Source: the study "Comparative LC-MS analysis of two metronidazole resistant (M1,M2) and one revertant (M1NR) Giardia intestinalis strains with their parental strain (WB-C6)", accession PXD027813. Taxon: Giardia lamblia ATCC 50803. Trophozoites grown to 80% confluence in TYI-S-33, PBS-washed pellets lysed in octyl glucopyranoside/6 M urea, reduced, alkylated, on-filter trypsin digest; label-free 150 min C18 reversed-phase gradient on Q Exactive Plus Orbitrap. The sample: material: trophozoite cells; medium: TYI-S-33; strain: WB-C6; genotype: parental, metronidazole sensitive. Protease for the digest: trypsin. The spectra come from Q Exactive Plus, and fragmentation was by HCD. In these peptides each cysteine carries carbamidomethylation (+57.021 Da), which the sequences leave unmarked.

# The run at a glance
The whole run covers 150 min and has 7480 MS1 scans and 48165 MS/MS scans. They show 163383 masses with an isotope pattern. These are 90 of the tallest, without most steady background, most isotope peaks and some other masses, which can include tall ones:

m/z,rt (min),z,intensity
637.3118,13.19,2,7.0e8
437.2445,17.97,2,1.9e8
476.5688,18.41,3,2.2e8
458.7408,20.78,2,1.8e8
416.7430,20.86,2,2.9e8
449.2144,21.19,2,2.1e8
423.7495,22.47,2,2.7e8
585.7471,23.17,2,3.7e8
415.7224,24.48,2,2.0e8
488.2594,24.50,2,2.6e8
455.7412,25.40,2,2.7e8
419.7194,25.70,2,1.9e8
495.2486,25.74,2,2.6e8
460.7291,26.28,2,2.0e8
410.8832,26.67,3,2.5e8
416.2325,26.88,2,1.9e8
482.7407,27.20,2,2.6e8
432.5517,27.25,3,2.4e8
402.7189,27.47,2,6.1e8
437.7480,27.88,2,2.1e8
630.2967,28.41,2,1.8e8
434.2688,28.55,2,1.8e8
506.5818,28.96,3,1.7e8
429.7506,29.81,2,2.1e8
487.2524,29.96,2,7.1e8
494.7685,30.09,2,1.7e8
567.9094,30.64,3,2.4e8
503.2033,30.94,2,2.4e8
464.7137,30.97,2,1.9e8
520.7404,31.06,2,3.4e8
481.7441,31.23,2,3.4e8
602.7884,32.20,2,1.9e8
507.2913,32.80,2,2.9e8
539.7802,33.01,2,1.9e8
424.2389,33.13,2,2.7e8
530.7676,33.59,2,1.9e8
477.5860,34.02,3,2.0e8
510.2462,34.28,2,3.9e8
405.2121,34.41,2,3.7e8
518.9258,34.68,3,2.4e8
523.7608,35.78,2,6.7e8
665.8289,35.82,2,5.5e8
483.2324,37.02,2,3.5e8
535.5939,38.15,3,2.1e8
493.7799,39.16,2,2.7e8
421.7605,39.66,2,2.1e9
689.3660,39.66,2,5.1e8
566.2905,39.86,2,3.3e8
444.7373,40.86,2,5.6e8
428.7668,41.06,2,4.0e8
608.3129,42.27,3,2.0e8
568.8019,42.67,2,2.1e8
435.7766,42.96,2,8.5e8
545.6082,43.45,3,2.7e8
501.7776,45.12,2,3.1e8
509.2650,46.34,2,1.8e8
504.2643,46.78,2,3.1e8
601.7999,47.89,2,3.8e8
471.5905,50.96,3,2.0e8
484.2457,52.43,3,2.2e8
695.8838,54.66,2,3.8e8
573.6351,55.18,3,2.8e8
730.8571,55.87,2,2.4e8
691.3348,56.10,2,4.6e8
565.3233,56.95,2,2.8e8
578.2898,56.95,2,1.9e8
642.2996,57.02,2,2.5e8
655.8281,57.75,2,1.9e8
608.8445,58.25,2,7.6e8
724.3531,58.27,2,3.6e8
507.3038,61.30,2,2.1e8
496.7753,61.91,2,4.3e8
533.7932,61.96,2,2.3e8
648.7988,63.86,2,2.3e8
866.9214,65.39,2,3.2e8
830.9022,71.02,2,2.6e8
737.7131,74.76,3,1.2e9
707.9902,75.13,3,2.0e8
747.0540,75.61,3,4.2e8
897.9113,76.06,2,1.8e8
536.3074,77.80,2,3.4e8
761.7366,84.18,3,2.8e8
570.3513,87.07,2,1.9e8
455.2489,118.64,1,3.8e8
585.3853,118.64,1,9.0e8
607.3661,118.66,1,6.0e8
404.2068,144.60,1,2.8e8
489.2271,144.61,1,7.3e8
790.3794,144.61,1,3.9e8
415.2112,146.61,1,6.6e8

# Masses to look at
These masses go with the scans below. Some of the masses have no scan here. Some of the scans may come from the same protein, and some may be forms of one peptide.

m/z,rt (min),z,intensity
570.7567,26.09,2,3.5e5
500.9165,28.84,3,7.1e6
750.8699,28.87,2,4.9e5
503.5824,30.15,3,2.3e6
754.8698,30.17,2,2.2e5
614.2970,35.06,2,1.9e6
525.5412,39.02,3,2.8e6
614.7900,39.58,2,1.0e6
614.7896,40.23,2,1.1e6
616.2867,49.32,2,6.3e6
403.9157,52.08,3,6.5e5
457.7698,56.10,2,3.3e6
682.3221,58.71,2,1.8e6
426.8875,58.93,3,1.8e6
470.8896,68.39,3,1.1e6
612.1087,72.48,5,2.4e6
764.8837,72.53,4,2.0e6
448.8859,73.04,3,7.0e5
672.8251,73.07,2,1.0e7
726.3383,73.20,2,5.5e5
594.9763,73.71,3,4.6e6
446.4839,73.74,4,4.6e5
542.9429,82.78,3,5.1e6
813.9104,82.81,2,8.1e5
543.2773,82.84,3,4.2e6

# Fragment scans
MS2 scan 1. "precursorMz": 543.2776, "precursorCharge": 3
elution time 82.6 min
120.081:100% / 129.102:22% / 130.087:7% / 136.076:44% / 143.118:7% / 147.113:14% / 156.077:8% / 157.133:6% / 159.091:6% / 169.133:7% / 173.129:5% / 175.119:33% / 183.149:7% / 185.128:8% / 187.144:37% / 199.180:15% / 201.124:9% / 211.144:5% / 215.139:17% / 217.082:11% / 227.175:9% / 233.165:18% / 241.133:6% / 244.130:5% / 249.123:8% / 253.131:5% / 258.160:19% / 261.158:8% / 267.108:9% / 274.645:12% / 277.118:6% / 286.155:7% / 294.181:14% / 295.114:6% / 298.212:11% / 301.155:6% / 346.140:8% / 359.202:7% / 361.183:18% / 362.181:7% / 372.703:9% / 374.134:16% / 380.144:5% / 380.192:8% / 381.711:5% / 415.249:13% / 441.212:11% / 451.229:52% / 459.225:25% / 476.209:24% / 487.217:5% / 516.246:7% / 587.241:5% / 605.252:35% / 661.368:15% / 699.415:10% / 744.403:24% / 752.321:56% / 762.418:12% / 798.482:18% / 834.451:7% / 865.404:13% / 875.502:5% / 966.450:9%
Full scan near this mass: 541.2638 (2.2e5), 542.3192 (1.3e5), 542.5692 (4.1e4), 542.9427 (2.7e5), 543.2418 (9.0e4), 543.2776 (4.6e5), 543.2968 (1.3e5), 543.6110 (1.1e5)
What it could be: {"HELAPLTLFEDADR selected as M+1": "almost certain, 99%"}
Annotated peaks:
175.119 y(1)
361.183 y(3)
476.209 y(4)
605.252 y(5)
752.321 y(6)
865.404 y(7)
966.450 y(8)
267.108 b(2)
380.192 b(3)
451.229 b(4)
274.645 b(5) 2+
661.368 b(6)
762.418 b(7)
381.711 b(7) 2+
875.502 b(8)
587.241 y(5)-H2O
362.181 b(3)-H2O
744.403 b(7)-H2O
372.703 b(7)-H2O 2+
157.133 internal LA-CO
183.149 internal PL-CO
185.128 internal LA
187.144 internal LT-CO
211.144 internal PL
215.139 internal LT
233.165 internal LF-CO
249.123 internal FE-CO
261.158 internal LF
277.118 internal FE
120.081 immonium F

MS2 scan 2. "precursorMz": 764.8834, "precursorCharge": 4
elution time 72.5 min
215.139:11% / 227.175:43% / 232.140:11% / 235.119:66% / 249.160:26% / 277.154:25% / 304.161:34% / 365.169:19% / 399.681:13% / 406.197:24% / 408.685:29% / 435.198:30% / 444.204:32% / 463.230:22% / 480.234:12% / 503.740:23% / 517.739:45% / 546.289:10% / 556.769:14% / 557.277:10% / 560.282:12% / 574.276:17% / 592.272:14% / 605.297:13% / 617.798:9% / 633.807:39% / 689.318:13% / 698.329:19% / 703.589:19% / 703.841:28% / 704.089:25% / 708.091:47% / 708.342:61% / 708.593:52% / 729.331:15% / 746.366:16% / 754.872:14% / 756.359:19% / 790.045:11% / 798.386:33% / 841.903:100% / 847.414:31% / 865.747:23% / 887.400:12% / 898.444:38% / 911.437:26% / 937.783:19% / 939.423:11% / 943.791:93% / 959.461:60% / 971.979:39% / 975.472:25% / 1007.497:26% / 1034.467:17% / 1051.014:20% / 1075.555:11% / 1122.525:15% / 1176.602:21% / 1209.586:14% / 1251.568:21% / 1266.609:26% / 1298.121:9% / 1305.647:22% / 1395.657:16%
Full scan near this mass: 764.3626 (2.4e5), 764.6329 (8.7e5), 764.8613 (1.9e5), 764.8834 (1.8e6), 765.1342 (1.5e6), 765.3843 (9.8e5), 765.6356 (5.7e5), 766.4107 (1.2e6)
What it could be: {"IIPHLDEHSAFISSIEGPHQTAEIEER selected as M+1": "almost certain, 99%"}
Annotated peaks:
304.161 y(2)
546.289 y(4)
746.366 y(6)
847.414 y(7)
975.472 y(8)
556.769 y(9) 2+
1209.586 y(10)
605.297 y(10) 2+
1266.609 y(11)
633.807 y(11) 2+
1395.657 y(12)
698.329 y(12) 2+
754.872 y(13) 2+
798.386 y(14) 2+
841.903 y(15) 2+
898.444 y(16) 2+
971.979 y(17) 2+
1007.497 y(18) 2+
1051.014 y(19) 2+
1298.121 y(23) 2+
865.747 y(23) 3+
911.437 y(24) 3+
943.791 y(25) 3+
708.091 y(25) 4+
227.175 b(2)
689.318 y(12)-H2O 2+
235.119 internal PH
463.230 internal PHLD
592.272 internal PHLDE
729.331 internal PHLDEH
708.342 y(25) 4+ isotope
708.593 y(25) 4+ 2nd isotope

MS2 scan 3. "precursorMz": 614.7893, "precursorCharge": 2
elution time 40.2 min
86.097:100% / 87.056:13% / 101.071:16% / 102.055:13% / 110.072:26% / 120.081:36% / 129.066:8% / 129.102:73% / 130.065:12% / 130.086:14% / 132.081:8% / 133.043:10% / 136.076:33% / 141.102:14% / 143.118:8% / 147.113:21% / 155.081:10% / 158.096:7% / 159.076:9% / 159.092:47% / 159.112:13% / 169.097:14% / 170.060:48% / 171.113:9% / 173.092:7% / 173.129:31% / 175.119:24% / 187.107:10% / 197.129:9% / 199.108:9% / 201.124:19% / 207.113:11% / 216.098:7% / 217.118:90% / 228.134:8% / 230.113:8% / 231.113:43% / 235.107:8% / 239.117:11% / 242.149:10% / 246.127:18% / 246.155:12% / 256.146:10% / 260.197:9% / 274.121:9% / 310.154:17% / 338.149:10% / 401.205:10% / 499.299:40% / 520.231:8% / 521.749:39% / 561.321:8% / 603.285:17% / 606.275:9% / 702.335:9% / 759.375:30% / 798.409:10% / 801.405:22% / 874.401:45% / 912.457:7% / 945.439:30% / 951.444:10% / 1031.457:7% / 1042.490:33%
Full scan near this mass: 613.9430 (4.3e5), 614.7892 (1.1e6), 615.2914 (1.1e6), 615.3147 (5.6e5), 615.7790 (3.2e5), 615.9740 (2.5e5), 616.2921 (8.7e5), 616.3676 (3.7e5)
What it could be: {"WPAN[Deamidated]GVNNEAR": "almost certain, 99%"}
Annotated peaks:
175.119 y(1)
246.155 y(2)
603.285 y(5)
759.375 y(7)
874.401 y(8)
945.439 y(9)
1042.490 y(10)
521.749 y(10) 2+
256.146 a(2)
606.275 prec-NH3 2+
87.056 immonium N
102.055 immonium E
159.092 immonium W

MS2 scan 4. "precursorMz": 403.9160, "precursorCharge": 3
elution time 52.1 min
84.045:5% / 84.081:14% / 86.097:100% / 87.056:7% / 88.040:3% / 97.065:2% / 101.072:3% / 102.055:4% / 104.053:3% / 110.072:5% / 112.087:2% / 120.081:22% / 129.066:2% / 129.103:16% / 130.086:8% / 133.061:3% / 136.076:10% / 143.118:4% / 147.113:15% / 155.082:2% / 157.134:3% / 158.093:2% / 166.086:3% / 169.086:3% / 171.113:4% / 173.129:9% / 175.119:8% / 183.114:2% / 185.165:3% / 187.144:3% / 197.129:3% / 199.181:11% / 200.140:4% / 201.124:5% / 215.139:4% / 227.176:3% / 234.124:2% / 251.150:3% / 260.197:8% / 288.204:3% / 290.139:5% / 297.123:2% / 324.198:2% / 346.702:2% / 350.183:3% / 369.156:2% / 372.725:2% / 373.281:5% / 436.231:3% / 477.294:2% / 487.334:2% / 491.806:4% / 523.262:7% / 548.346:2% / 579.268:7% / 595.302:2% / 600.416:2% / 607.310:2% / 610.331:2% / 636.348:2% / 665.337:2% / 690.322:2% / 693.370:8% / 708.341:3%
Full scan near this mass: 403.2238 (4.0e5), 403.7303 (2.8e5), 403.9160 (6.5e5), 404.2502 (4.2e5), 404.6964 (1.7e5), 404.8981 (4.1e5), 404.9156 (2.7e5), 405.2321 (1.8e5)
What it could be: {"NLRPENILLK": "almost certain, 99%"}
Annotated peaks:
147.113 y(1)
260.197 y(2)
373.281 y(3)
187.144 y(3) 2+
491.806 y(8) 2+
548.346 y(9) 2+
610.331 b(5)
129.103 y(1)-H2O
130.086 y(1)-NH3
87.056 a(1)
200.140 a(2)
199.181 internal IL-CO
227.176 internal IL
84.045 immonium E-H2O
84.081 immonium K-NH3
86.097 immonium L/I
102.055 immonium E
112.087 immonium R-NH3

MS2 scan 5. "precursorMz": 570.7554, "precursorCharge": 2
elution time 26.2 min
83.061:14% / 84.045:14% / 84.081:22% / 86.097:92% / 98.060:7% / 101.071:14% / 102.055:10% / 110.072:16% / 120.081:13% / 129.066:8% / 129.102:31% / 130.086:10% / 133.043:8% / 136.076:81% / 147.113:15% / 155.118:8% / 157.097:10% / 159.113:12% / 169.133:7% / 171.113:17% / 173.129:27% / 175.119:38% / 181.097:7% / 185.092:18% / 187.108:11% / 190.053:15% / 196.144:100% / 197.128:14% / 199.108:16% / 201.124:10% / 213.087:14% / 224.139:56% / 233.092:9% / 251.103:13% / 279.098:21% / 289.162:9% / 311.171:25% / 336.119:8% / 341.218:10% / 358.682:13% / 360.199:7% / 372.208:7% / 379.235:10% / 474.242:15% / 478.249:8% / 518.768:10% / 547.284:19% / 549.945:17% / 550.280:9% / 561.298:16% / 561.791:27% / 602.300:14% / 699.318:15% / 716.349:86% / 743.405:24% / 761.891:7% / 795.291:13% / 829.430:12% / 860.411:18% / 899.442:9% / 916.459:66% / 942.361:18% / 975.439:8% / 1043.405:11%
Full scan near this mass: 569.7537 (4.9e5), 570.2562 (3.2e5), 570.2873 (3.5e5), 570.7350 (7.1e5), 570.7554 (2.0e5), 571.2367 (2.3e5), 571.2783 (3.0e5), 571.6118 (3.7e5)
What it could be: {"YDGSPEEVSR selected as M+2": "more likely than not, 70%"}
Annotated peaks:
175.119 y(1)
358.682 y(6) 2+
860.411 y(8)
975.439 y(9)
279.098 b(2)
336.119 b(3)
251.103 a(2)
84.045 immonium E-H2O
102.055 immonium E
136.076 immonium Y

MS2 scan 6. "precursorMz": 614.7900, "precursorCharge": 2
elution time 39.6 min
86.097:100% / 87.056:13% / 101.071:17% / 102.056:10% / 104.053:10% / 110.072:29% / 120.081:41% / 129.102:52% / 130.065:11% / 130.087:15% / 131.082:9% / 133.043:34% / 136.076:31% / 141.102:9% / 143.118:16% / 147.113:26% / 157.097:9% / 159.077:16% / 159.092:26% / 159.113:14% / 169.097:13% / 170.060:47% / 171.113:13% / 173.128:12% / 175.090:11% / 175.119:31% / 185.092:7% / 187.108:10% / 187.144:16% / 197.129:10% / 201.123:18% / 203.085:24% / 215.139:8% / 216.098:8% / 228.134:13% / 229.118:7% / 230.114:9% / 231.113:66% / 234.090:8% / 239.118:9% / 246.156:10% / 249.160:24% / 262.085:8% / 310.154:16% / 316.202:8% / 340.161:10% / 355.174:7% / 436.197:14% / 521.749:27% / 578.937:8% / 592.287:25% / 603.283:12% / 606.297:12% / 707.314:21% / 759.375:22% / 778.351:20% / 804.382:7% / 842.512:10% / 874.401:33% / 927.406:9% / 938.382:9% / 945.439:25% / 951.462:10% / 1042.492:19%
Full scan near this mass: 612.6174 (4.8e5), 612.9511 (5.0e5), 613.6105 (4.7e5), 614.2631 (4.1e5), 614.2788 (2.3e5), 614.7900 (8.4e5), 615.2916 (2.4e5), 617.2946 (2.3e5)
Same precursor as scan 3. The peaks in common include scan 3's y(1), y(2), y(5), y(7), y(8), y(9), y(10) and y(10) 2+.
What it could be: {"WPAN[Deamidated]GVNNEAR": "almost certain, 99%"}
Annotated peaks:
175.119 y(1)
246.156 y(2)
603.283 y(5)
759.375 y(7)
874.401 y(8)
945.439 y(9)
1042.492 y(10)
521.749 y(10) 2+
355.174 b(3)
87.056 immonium N
102.056 immonium E
159.092 immonium W

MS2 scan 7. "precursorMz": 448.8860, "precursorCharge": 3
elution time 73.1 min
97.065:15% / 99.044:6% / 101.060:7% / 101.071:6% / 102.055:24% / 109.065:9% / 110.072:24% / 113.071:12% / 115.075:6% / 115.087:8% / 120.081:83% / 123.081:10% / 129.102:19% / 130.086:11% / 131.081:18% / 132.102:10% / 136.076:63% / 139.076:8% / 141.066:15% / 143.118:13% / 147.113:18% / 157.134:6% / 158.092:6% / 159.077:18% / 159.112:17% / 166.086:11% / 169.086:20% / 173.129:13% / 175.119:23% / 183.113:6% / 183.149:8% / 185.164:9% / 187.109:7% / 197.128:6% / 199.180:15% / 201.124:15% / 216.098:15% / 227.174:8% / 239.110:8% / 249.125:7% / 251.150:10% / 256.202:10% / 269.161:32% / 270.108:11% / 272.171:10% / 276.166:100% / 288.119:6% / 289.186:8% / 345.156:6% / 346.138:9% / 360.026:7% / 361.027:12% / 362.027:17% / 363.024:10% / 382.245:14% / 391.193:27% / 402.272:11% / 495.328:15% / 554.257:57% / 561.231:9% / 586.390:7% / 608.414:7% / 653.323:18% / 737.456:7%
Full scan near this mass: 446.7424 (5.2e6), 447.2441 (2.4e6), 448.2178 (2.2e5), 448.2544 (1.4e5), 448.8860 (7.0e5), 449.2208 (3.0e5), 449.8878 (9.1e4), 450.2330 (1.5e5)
What it could be: {"NTFESLVYDTR": "almost certain, 99%"}
Annotated peaks:
175.119 y(1)
276.166 y(2)
391.193 y(3)
554.257 y(4)
653.323 y(5)
216.098 b(2)
158.092 y(1)-NH3
345.156 b(3)-H2O
346.138 b(3)-NH3
561.231 b(5)-H2O
173.129 internal SL-CO
183.113 internal SL-H2O
201.124 internal SL
249.125 internal TF
102.055 immonium E
120.081 immonium F
136.076 immonium Y

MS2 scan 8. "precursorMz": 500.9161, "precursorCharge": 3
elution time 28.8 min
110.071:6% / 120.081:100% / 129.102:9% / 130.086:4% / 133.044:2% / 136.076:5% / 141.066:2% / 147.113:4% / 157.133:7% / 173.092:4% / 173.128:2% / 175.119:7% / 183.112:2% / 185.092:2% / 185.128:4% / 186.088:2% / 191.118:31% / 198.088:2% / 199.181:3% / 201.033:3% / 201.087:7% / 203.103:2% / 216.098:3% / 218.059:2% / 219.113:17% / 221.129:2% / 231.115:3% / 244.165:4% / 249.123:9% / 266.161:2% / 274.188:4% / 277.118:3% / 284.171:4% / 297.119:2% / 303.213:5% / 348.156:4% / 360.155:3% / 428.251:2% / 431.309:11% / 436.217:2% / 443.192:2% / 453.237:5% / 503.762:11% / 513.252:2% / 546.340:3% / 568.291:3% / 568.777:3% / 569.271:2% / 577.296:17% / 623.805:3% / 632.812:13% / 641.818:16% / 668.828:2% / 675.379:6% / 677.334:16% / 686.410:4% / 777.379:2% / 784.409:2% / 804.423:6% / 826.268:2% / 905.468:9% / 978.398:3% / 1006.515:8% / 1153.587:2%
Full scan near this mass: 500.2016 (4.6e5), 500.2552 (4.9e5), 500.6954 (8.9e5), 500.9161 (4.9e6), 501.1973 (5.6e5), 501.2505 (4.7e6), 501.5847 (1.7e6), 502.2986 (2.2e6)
What it could be: {"FAEFTTEEDKRK": "almost certain, 99%"}
Annotated peaks:
147.113 y(1)
303.213 y(2)
431.309 y(3)
546.340 y(4)
675.379 y(5)
804.423 y(6)
905.468 y(7)
453.237 y(7) 2+
1006.515 y(8)
503.762 y(8) 2+
1153.587 y(9)
577.296 y(9) 2+
641.818 y(10) 2+
677.334 y(11) 2+
219.113 b(2)
348.156 b(3)
129.102 y(1)-H2O
130.086 y(1)-NH3
568.291 y(9)-H2O 2+
568.777 y(9)-NH3 2+
632.812 y(10)-H2O 2+
668.828 y(11)-NH3 2+
191.118 a(2)
173.092 internal AE-CO
185.092 internal TT-H2O
201.087 internal AE
203.103 internal TT
221.129 internal FT-CO
249.123 internal FT
277.118 internal EF
120.081 immonium F

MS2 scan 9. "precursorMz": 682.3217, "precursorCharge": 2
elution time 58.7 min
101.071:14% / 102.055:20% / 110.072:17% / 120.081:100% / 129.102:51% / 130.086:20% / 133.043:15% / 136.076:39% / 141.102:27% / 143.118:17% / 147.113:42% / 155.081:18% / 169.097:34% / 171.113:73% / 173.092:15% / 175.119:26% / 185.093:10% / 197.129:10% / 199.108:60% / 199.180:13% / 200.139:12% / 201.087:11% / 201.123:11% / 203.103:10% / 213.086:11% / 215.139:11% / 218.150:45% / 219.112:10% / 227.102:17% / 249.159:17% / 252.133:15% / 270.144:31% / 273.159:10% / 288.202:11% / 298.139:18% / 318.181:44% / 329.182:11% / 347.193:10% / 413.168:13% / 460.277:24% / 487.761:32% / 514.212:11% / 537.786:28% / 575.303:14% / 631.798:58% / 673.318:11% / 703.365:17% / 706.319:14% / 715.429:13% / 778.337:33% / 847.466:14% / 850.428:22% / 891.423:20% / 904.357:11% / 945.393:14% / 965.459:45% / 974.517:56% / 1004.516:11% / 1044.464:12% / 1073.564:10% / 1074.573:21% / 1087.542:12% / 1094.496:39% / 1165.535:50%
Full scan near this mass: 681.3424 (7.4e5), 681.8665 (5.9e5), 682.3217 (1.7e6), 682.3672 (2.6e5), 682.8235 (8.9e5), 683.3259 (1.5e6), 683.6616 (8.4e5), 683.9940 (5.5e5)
What it could be: {"TPAEDFQDLEAK": "almost certain, 99%"}
Annotated peaks:
147.113 y(1)
218.150 y(2)
347.193 y(3)
460.277 y(4)
575.303 y(5)
703.365 y(6)
850.428 y(7)
965.459 y(8)
1094.496 y(9)
1165.535 y(10)
631.798 y(11) 2+
199.108 b(2)
270.144 b(3)
514.212 b(5)
904.357 b(8)
129.102 y(1)-H2O
130.086 y(1)-NH3
200.139 y(2)-H2O
201.123 y(2)-NH3
329.182 y(3)-H2O
252.133 b(3)-H2O
171.113 a(2)
673.318 prec-H2O 2+
141.102 internal PA-CO
169.097 internal PA
173.092 internal AE-CO
201.087 internal AE
298.139 internal PAE
413.168 internal PAED
101.071 immonium Q
102.055 immonium E
120.081 immonium F

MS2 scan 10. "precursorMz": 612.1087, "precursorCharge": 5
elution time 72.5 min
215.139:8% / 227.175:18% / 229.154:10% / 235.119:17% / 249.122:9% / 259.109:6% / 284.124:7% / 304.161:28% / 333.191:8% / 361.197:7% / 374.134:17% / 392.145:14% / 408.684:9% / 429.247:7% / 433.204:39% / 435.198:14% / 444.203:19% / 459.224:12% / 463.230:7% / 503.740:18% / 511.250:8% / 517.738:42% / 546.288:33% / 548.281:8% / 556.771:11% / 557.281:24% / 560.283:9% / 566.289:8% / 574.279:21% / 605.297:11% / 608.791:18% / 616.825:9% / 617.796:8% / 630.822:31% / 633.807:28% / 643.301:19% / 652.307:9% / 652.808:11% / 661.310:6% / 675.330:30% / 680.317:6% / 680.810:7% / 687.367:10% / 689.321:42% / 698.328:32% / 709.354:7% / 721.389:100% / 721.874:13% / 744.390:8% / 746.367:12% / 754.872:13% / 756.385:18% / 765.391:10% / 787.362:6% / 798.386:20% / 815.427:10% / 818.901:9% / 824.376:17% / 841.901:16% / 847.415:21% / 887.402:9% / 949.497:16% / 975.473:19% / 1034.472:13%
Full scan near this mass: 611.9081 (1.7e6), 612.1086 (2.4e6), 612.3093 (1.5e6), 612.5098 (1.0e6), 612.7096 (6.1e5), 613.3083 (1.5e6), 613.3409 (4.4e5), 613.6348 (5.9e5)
What it could be: {"IIPHLDEHSAFISSIEGPHQTAEIEER selected as M+1": "almost certain, 99%"}
Annotated peaks:
304.161 y(2)
433.204 y(3)
546.288 y(4)
675.330 y(5)
746.367 y(6)
847.415 y(7)
975.473 y(8)
556.771 y(9) 2+
605.297 y(10) 2+
633.807 y(11) 2+
698.328 y(12) 2+
754.872 y(13) 2+
798.386 y(14) 2+
841.901 y(15) 2+
227.175 b(2)
630.822 b(11) 2+
687.367 b(12) 2+
689.321 y(12)-H2O 2+
548.281 b(10)-H2O 2+
721.874 b(13)-H2O 2+
765.391 b(14)-H2O 2+
235.119 internal PH
284.124 internal EGP
463.230 internal PHLD

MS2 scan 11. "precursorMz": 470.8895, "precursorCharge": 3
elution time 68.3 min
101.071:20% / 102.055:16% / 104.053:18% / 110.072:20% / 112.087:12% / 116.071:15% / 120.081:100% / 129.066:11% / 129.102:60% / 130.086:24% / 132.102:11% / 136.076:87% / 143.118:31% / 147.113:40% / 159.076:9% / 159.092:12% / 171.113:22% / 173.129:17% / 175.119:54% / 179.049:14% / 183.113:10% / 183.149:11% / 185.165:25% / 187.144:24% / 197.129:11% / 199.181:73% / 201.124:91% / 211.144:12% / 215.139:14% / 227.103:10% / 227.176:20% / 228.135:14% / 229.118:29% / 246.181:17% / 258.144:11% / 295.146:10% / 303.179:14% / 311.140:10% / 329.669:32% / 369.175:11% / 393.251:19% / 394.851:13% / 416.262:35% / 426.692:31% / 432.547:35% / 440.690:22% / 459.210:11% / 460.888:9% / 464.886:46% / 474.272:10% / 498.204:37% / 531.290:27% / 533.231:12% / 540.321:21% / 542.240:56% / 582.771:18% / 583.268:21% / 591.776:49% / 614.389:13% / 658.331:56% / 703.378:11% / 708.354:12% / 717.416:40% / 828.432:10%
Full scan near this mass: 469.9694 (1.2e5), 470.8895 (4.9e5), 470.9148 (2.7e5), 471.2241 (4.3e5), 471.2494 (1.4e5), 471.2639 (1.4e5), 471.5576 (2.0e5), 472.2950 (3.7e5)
What it could be: not identified

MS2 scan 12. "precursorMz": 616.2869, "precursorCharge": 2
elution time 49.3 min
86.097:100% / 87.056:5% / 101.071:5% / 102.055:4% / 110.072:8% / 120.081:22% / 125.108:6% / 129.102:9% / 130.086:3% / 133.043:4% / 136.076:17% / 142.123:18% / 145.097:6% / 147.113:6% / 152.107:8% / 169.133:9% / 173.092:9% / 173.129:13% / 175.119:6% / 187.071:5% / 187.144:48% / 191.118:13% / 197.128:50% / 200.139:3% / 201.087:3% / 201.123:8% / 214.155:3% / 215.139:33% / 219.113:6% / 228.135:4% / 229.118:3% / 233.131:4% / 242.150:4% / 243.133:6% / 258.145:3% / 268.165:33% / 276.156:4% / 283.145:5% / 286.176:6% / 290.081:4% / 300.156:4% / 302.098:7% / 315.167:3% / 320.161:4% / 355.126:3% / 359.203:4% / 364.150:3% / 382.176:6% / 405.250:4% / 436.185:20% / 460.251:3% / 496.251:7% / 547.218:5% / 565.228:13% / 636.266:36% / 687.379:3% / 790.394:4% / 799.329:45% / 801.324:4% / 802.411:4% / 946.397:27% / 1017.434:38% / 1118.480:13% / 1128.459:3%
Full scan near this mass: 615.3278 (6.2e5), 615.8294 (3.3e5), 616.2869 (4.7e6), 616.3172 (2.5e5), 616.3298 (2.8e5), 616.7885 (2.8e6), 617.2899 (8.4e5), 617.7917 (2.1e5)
What it could be: {"LTAFYAECEK": "almost certain, 99%"}
Annotated peaks:
147.113 y(1)
276.156 y(2)
436.185 y(3)
565.228 y(4)
636.266 y(5)
799.329 y(6)
946.397 y(7)
1017.434 y(8)
1118.480 y(9)
215.139 b(2)
286.176 b(3)
129.102 y(1)-H2O
130.086 y(1)-NH3
258.145 y(2)-H2O
547.218 y(4)-H2O
197.128 b(2)-H2O
268.165 b(3)-H2O
187.144 a(2)
145.097 internal TA-CO
173.092 internal TA
191.118 internal AF-CO
201.087 internal AE
219.113 internal AF
290.081 internal EC
320.161 internal TAF
364.150 internal YAE
382.176 internal AFY
86.097 immonium L/I
102.055 immonium E
120.081 immonium F
133.043 immonium C(cam)
136.076 immonium Y

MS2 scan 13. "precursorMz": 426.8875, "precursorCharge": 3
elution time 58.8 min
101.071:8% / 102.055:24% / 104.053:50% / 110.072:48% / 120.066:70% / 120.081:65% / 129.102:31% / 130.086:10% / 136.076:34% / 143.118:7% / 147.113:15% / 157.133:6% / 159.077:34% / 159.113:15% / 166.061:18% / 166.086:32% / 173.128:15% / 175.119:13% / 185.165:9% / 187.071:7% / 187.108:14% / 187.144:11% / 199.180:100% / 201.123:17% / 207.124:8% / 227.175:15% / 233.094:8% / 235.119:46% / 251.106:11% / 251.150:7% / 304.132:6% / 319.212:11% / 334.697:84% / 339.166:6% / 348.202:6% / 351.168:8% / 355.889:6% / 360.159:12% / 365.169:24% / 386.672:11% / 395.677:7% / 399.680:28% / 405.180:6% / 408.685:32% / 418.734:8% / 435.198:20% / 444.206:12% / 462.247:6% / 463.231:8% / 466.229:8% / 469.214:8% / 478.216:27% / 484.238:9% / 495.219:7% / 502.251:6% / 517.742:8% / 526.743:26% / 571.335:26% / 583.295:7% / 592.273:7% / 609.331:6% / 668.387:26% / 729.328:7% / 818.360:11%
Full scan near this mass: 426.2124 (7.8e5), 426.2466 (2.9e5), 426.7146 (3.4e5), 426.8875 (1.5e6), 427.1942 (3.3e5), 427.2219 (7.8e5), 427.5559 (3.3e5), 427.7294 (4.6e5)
What it could be: {"IIPHLDEHSAF": "more likely than not, 80%"}
Annotated peaks:
166.086 y(1)
818.360 y(7)
478.216 y(8) 2+
526.743 y(9) 2+
227.175 b(2)
469.214 y(8)-H2O 2+
517.742 y(9)-H2O 2+
199.180 a(2)
348.202 internal IPH
463.231 internal PHLD
495.219 internal HLDE
592.273 internal PHLDE
729.328 internal PHLDEH
102.055 immonium E
110.072 immonium H
120.081 immonium F

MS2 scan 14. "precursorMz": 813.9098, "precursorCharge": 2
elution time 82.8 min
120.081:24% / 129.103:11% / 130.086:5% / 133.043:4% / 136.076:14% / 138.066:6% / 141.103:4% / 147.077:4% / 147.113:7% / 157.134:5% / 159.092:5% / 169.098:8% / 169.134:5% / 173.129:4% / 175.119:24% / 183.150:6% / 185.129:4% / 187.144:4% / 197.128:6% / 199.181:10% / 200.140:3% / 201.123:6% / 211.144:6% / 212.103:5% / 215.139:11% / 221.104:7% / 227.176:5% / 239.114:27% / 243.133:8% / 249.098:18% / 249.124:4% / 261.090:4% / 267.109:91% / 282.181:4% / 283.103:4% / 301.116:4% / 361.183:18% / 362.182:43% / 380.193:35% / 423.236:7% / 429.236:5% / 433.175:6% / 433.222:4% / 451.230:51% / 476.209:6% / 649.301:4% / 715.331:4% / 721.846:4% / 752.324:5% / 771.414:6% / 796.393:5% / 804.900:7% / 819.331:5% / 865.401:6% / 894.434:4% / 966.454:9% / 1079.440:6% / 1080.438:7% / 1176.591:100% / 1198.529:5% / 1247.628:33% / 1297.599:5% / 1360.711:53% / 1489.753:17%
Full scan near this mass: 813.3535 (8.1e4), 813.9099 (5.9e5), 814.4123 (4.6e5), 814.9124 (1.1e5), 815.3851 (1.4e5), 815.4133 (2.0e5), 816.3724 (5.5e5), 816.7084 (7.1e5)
What it could be: {"HELAPLTLFEDADR": "almost certain, 99%"}
Annotated peaks:
175.119 y(1)
361.183 y(3)
476.209 y(4)
752.324 y(6)
865.401 y(7)
966.454 y(8)
1176.591 y(10)
1247.628 y(11)
1360.711 y(12)
1489.753 y(13)
267.109 b(2)
380.193 b(3)
451.230 b(4)
249.098 b(2)-H2O
362.182 b(3)-H2O
433.222 b(4)-H2O
239.114 a(2)
423.236 a(4)
804.900 prec-H2O 2+
141.103 internal AP-CO
157.134 internal LA-CO
169.098 internal AP
183.150 internal PL-CO
185.129 internal LA
187.144 internal LT-CO
197.128 internal LT-H2O
211.144 internal PL
215.139 internal LT
243.133 internal EL
282.181 internal LAP
120.081 immonium F

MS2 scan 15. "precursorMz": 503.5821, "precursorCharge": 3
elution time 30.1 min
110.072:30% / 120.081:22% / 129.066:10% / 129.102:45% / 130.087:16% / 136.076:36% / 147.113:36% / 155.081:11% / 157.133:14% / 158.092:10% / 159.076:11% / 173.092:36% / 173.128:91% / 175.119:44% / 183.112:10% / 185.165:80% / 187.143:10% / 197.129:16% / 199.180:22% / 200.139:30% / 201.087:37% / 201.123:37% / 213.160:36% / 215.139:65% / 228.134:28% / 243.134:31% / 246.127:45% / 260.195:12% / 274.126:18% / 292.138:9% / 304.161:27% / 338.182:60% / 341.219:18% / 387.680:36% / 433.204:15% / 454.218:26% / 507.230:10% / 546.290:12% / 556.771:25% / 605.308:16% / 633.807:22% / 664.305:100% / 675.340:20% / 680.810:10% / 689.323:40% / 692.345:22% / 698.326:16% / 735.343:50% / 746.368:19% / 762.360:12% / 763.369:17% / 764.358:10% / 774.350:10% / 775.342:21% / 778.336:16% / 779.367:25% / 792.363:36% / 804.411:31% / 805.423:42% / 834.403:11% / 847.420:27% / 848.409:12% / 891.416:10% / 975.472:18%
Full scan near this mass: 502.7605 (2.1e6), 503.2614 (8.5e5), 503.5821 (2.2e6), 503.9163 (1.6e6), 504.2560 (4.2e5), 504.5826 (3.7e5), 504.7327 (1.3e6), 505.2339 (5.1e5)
What it could be: {"IEGPHQTAEIEER": "almost certain, 99%"}
Annotated peaks:
175.119 y(1)
304.161 y(2)
433.204 y(3)
546.290 y(4)
675.340 y(5)
746.368 y(6)
847.420 y(7)
975.472 y(8)
556.771 y(9) 2+
605.308 y(10) 2+
633.807 y(11) 2+
698.326 y(12) 2+
243.134 b(2)
763.369 b(7)
834.403 b(8)
158.092 y(1)-NH3
689.323 y(12)-H2O 2+
215.139 a(2)
292.138 internal GPH
664.305 internal PHQTAE
110.072 immonium H

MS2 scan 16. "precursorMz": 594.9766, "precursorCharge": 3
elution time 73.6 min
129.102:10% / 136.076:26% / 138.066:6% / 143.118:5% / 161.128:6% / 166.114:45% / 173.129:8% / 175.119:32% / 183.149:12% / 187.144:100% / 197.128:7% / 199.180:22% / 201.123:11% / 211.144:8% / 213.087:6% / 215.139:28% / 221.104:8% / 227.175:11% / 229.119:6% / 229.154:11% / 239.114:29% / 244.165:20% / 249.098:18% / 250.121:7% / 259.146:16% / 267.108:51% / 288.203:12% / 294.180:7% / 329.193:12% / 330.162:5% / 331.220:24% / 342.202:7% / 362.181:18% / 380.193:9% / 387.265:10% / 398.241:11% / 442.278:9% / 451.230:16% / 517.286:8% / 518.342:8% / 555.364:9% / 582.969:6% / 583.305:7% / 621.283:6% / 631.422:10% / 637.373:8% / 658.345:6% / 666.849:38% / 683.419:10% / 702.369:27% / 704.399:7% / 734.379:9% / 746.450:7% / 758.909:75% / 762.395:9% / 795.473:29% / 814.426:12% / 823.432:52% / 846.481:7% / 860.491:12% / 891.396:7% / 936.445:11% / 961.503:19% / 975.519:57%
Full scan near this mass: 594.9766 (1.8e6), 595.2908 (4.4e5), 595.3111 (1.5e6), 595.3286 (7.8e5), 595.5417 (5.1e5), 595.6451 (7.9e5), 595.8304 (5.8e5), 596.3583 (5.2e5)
Relative to scan 14, this peptide measures about 156.10 Da heavier. Recurring here: that scan's b(2), b(3), b(4) and y(1). Shifted by that mass: scan 14's y(3) to 517.286 (y(4) here).
What it could be: {"HELAPLTLFEDADRR": "almost certain, 99%"}
Annotated peaks:
175.119 y(1)
331.220 y(2)
166.114 y(2) 2+
517.286 y(4)
259.146 y(4) 2+
666.849 y(11) 2+
702.369 y(12) 2+
758.909 y(13) 2+
823.432 y(14) 2+
267.108 b(2)
380.193 b(3)
451.230 b(4)
891.396 y(7)-NH3
814.426 y(14)-H2O 2+
249.098 b(2)-H2O
362.181 b(3)-H2O
239.114 a(2)
183.149 internal PL-CO
187.144 internal LT-CO
197.128 internal LT-H2O
211.144 internal PL
215.139 internal LT

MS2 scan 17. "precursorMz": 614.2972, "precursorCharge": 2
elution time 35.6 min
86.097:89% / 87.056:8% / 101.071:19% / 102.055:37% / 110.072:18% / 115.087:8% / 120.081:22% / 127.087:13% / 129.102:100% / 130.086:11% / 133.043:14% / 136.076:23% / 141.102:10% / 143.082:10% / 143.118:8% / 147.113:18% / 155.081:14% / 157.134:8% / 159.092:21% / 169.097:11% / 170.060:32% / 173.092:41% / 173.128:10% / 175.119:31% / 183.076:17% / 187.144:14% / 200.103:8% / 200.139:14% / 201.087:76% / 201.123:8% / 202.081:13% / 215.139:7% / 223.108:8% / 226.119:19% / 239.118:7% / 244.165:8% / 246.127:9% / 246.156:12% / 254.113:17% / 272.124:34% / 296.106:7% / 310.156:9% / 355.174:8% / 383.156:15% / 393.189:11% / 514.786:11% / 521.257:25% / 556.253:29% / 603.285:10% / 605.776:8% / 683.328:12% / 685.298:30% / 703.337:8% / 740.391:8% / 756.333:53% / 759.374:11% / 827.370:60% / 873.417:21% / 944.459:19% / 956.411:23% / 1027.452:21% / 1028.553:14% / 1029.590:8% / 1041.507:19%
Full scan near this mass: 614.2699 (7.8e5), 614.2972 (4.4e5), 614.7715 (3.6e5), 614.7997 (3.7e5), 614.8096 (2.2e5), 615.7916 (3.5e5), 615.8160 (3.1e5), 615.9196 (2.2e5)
Compared with scan 3, this peptide measures about 0.98 Da lighter. Recurring here: scan 3's y(1), y(2), y(5) and y(7). Shifted by that mass, divided by the ion's charge: scan 3's y(8) to 873.417, y(9) to 944.459, y(10) to 1041.507, y(10) 2+ to 521.257.
What it could be: {"WPANGVNNEAR": "highly likely, 90%"}
Annotated peaks:
175.119 y(1)
246.156 y(2)
603.285 y(5)
759.374 y(7)
873.417 y(8)
944.459 y(9)
1041.507 y(10)
521.257 y(10) 2+
355.174 b(3)
87.056 immonium N
102.055 immonium E
159.092 immonium W

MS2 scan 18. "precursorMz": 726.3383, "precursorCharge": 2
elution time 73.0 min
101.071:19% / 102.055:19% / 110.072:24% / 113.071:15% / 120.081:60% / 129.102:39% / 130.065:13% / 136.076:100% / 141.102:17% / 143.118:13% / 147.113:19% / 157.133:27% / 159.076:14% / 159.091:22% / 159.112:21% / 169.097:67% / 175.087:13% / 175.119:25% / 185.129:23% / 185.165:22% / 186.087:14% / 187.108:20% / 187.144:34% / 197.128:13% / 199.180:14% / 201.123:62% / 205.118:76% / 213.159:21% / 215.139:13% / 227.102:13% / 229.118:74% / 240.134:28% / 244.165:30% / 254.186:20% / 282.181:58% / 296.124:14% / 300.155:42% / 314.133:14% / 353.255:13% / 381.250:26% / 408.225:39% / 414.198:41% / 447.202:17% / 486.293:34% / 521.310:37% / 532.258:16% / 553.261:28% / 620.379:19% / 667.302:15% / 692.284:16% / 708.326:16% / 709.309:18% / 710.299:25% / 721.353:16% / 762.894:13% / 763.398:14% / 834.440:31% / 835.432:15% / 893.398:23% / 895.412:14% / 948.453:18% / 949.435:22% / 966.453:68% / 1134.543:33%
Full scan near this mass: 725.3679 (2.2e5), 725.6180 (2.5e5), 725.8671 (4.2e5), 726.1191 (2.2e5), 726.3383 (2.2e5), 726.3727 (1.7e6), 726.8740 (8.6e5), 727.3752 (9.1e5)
What it could be: unidentified

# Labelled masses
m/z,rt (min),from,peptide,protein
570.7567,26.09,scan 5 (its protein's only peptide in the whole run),YDGSPEEVSR selected as M+2 (uncertain),"Uncharacterized protein (A8BRJ7), if the peptide is right (rests on one peptide)"
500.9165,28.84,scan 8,FAEFTTEEDKRK,Heat-shock protein (A8BQB8)
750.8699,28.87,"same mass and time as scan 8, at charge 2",FAEFTTEEDKRK,Heat-shock protein (A8BQB8)
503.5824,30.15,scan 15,IEGPHQTAEIEER,Heat-shock protein (A8BQB8)
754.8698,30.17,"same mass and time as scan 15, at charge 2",IEGPHQTAEIEER,Heat-shock protein (A8BQB8)
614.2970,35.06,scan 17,WPANGVNNEAR,Heat-shock protein (A8BQB8)
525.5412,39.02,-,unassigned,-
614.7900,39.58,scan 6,WPAN[Deamidated]GVNNEAR,Heat-shock protein (A8BQB8)
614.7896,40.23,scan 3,WPAN[Deamidated]GVNNEAR,Heat-shock protein (A8BQB8)
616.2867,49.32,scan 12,LTAFYAECEK,Heat-shock protein (A8BQB8)
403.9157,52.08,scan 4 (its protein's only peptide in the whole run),NLRPENILLK,non-specific serine/threonine protein kinase (A8B9M7) (rests on one peptide)
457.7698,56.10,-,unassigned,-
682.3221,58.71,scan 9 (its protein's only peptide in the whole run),TPAEDFQDLEAK,Uncharacterized protein (A8BRJ7) (rests on one peptide)
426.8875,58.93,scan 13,IIPHLDEHSAF (uncertain),"Heat-shock protein (A8BQB8), if the peptide is right"
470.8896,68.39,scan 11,unassigned,-
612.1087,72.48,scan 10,IIPHLDEHSAFISSIEGPHQTAEIEER selected as M+1,Heat-shock protein (A8BQB8)
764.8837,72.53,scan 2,IIPHLDEHSAFISSIEGPHQTAEIEER selected as M+1,Heat-shock protein (A8BQB8)
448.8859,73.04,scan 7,NTFESLVYDTR,Heat-shock protein (A8BQB8)
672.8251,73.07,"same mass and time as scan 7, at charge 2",NTFESLVYDTR,Heat-shock protein (A8BQB8)
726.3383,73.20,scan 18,unassigned,-
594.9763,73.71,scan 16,HELAPLTLFEDADRR,Heat-shock protein (A8BQB8)
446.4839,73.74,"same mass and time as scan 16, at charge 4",HELAPLTLFEDADRR,Heat-shock protein (A8BQB8)
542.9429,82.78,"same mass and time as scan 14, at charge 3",HELAPLTLFEDADR,Heat-shock protein (A8BQB8)
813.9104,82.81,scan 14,HELAPLTLFEDADR,Heat-shock protein (A8BQB8)
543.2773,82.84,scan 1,HELAPLTLFEDADR selected as M+1,Heat-shock protein (A8BQB8)

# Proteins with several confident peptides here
- Scans 1, 2, 3, 6, 7, 8, 10, 12, 14, 15, 16 and 17: 8 peptides of Heat-shock protein (GL50803_0016412, A8BQB8). These scans cover residues 674-684, 692-730, 769-779, 782-791 and 799-813 of its 845 residues. Scan 13 may belong here too.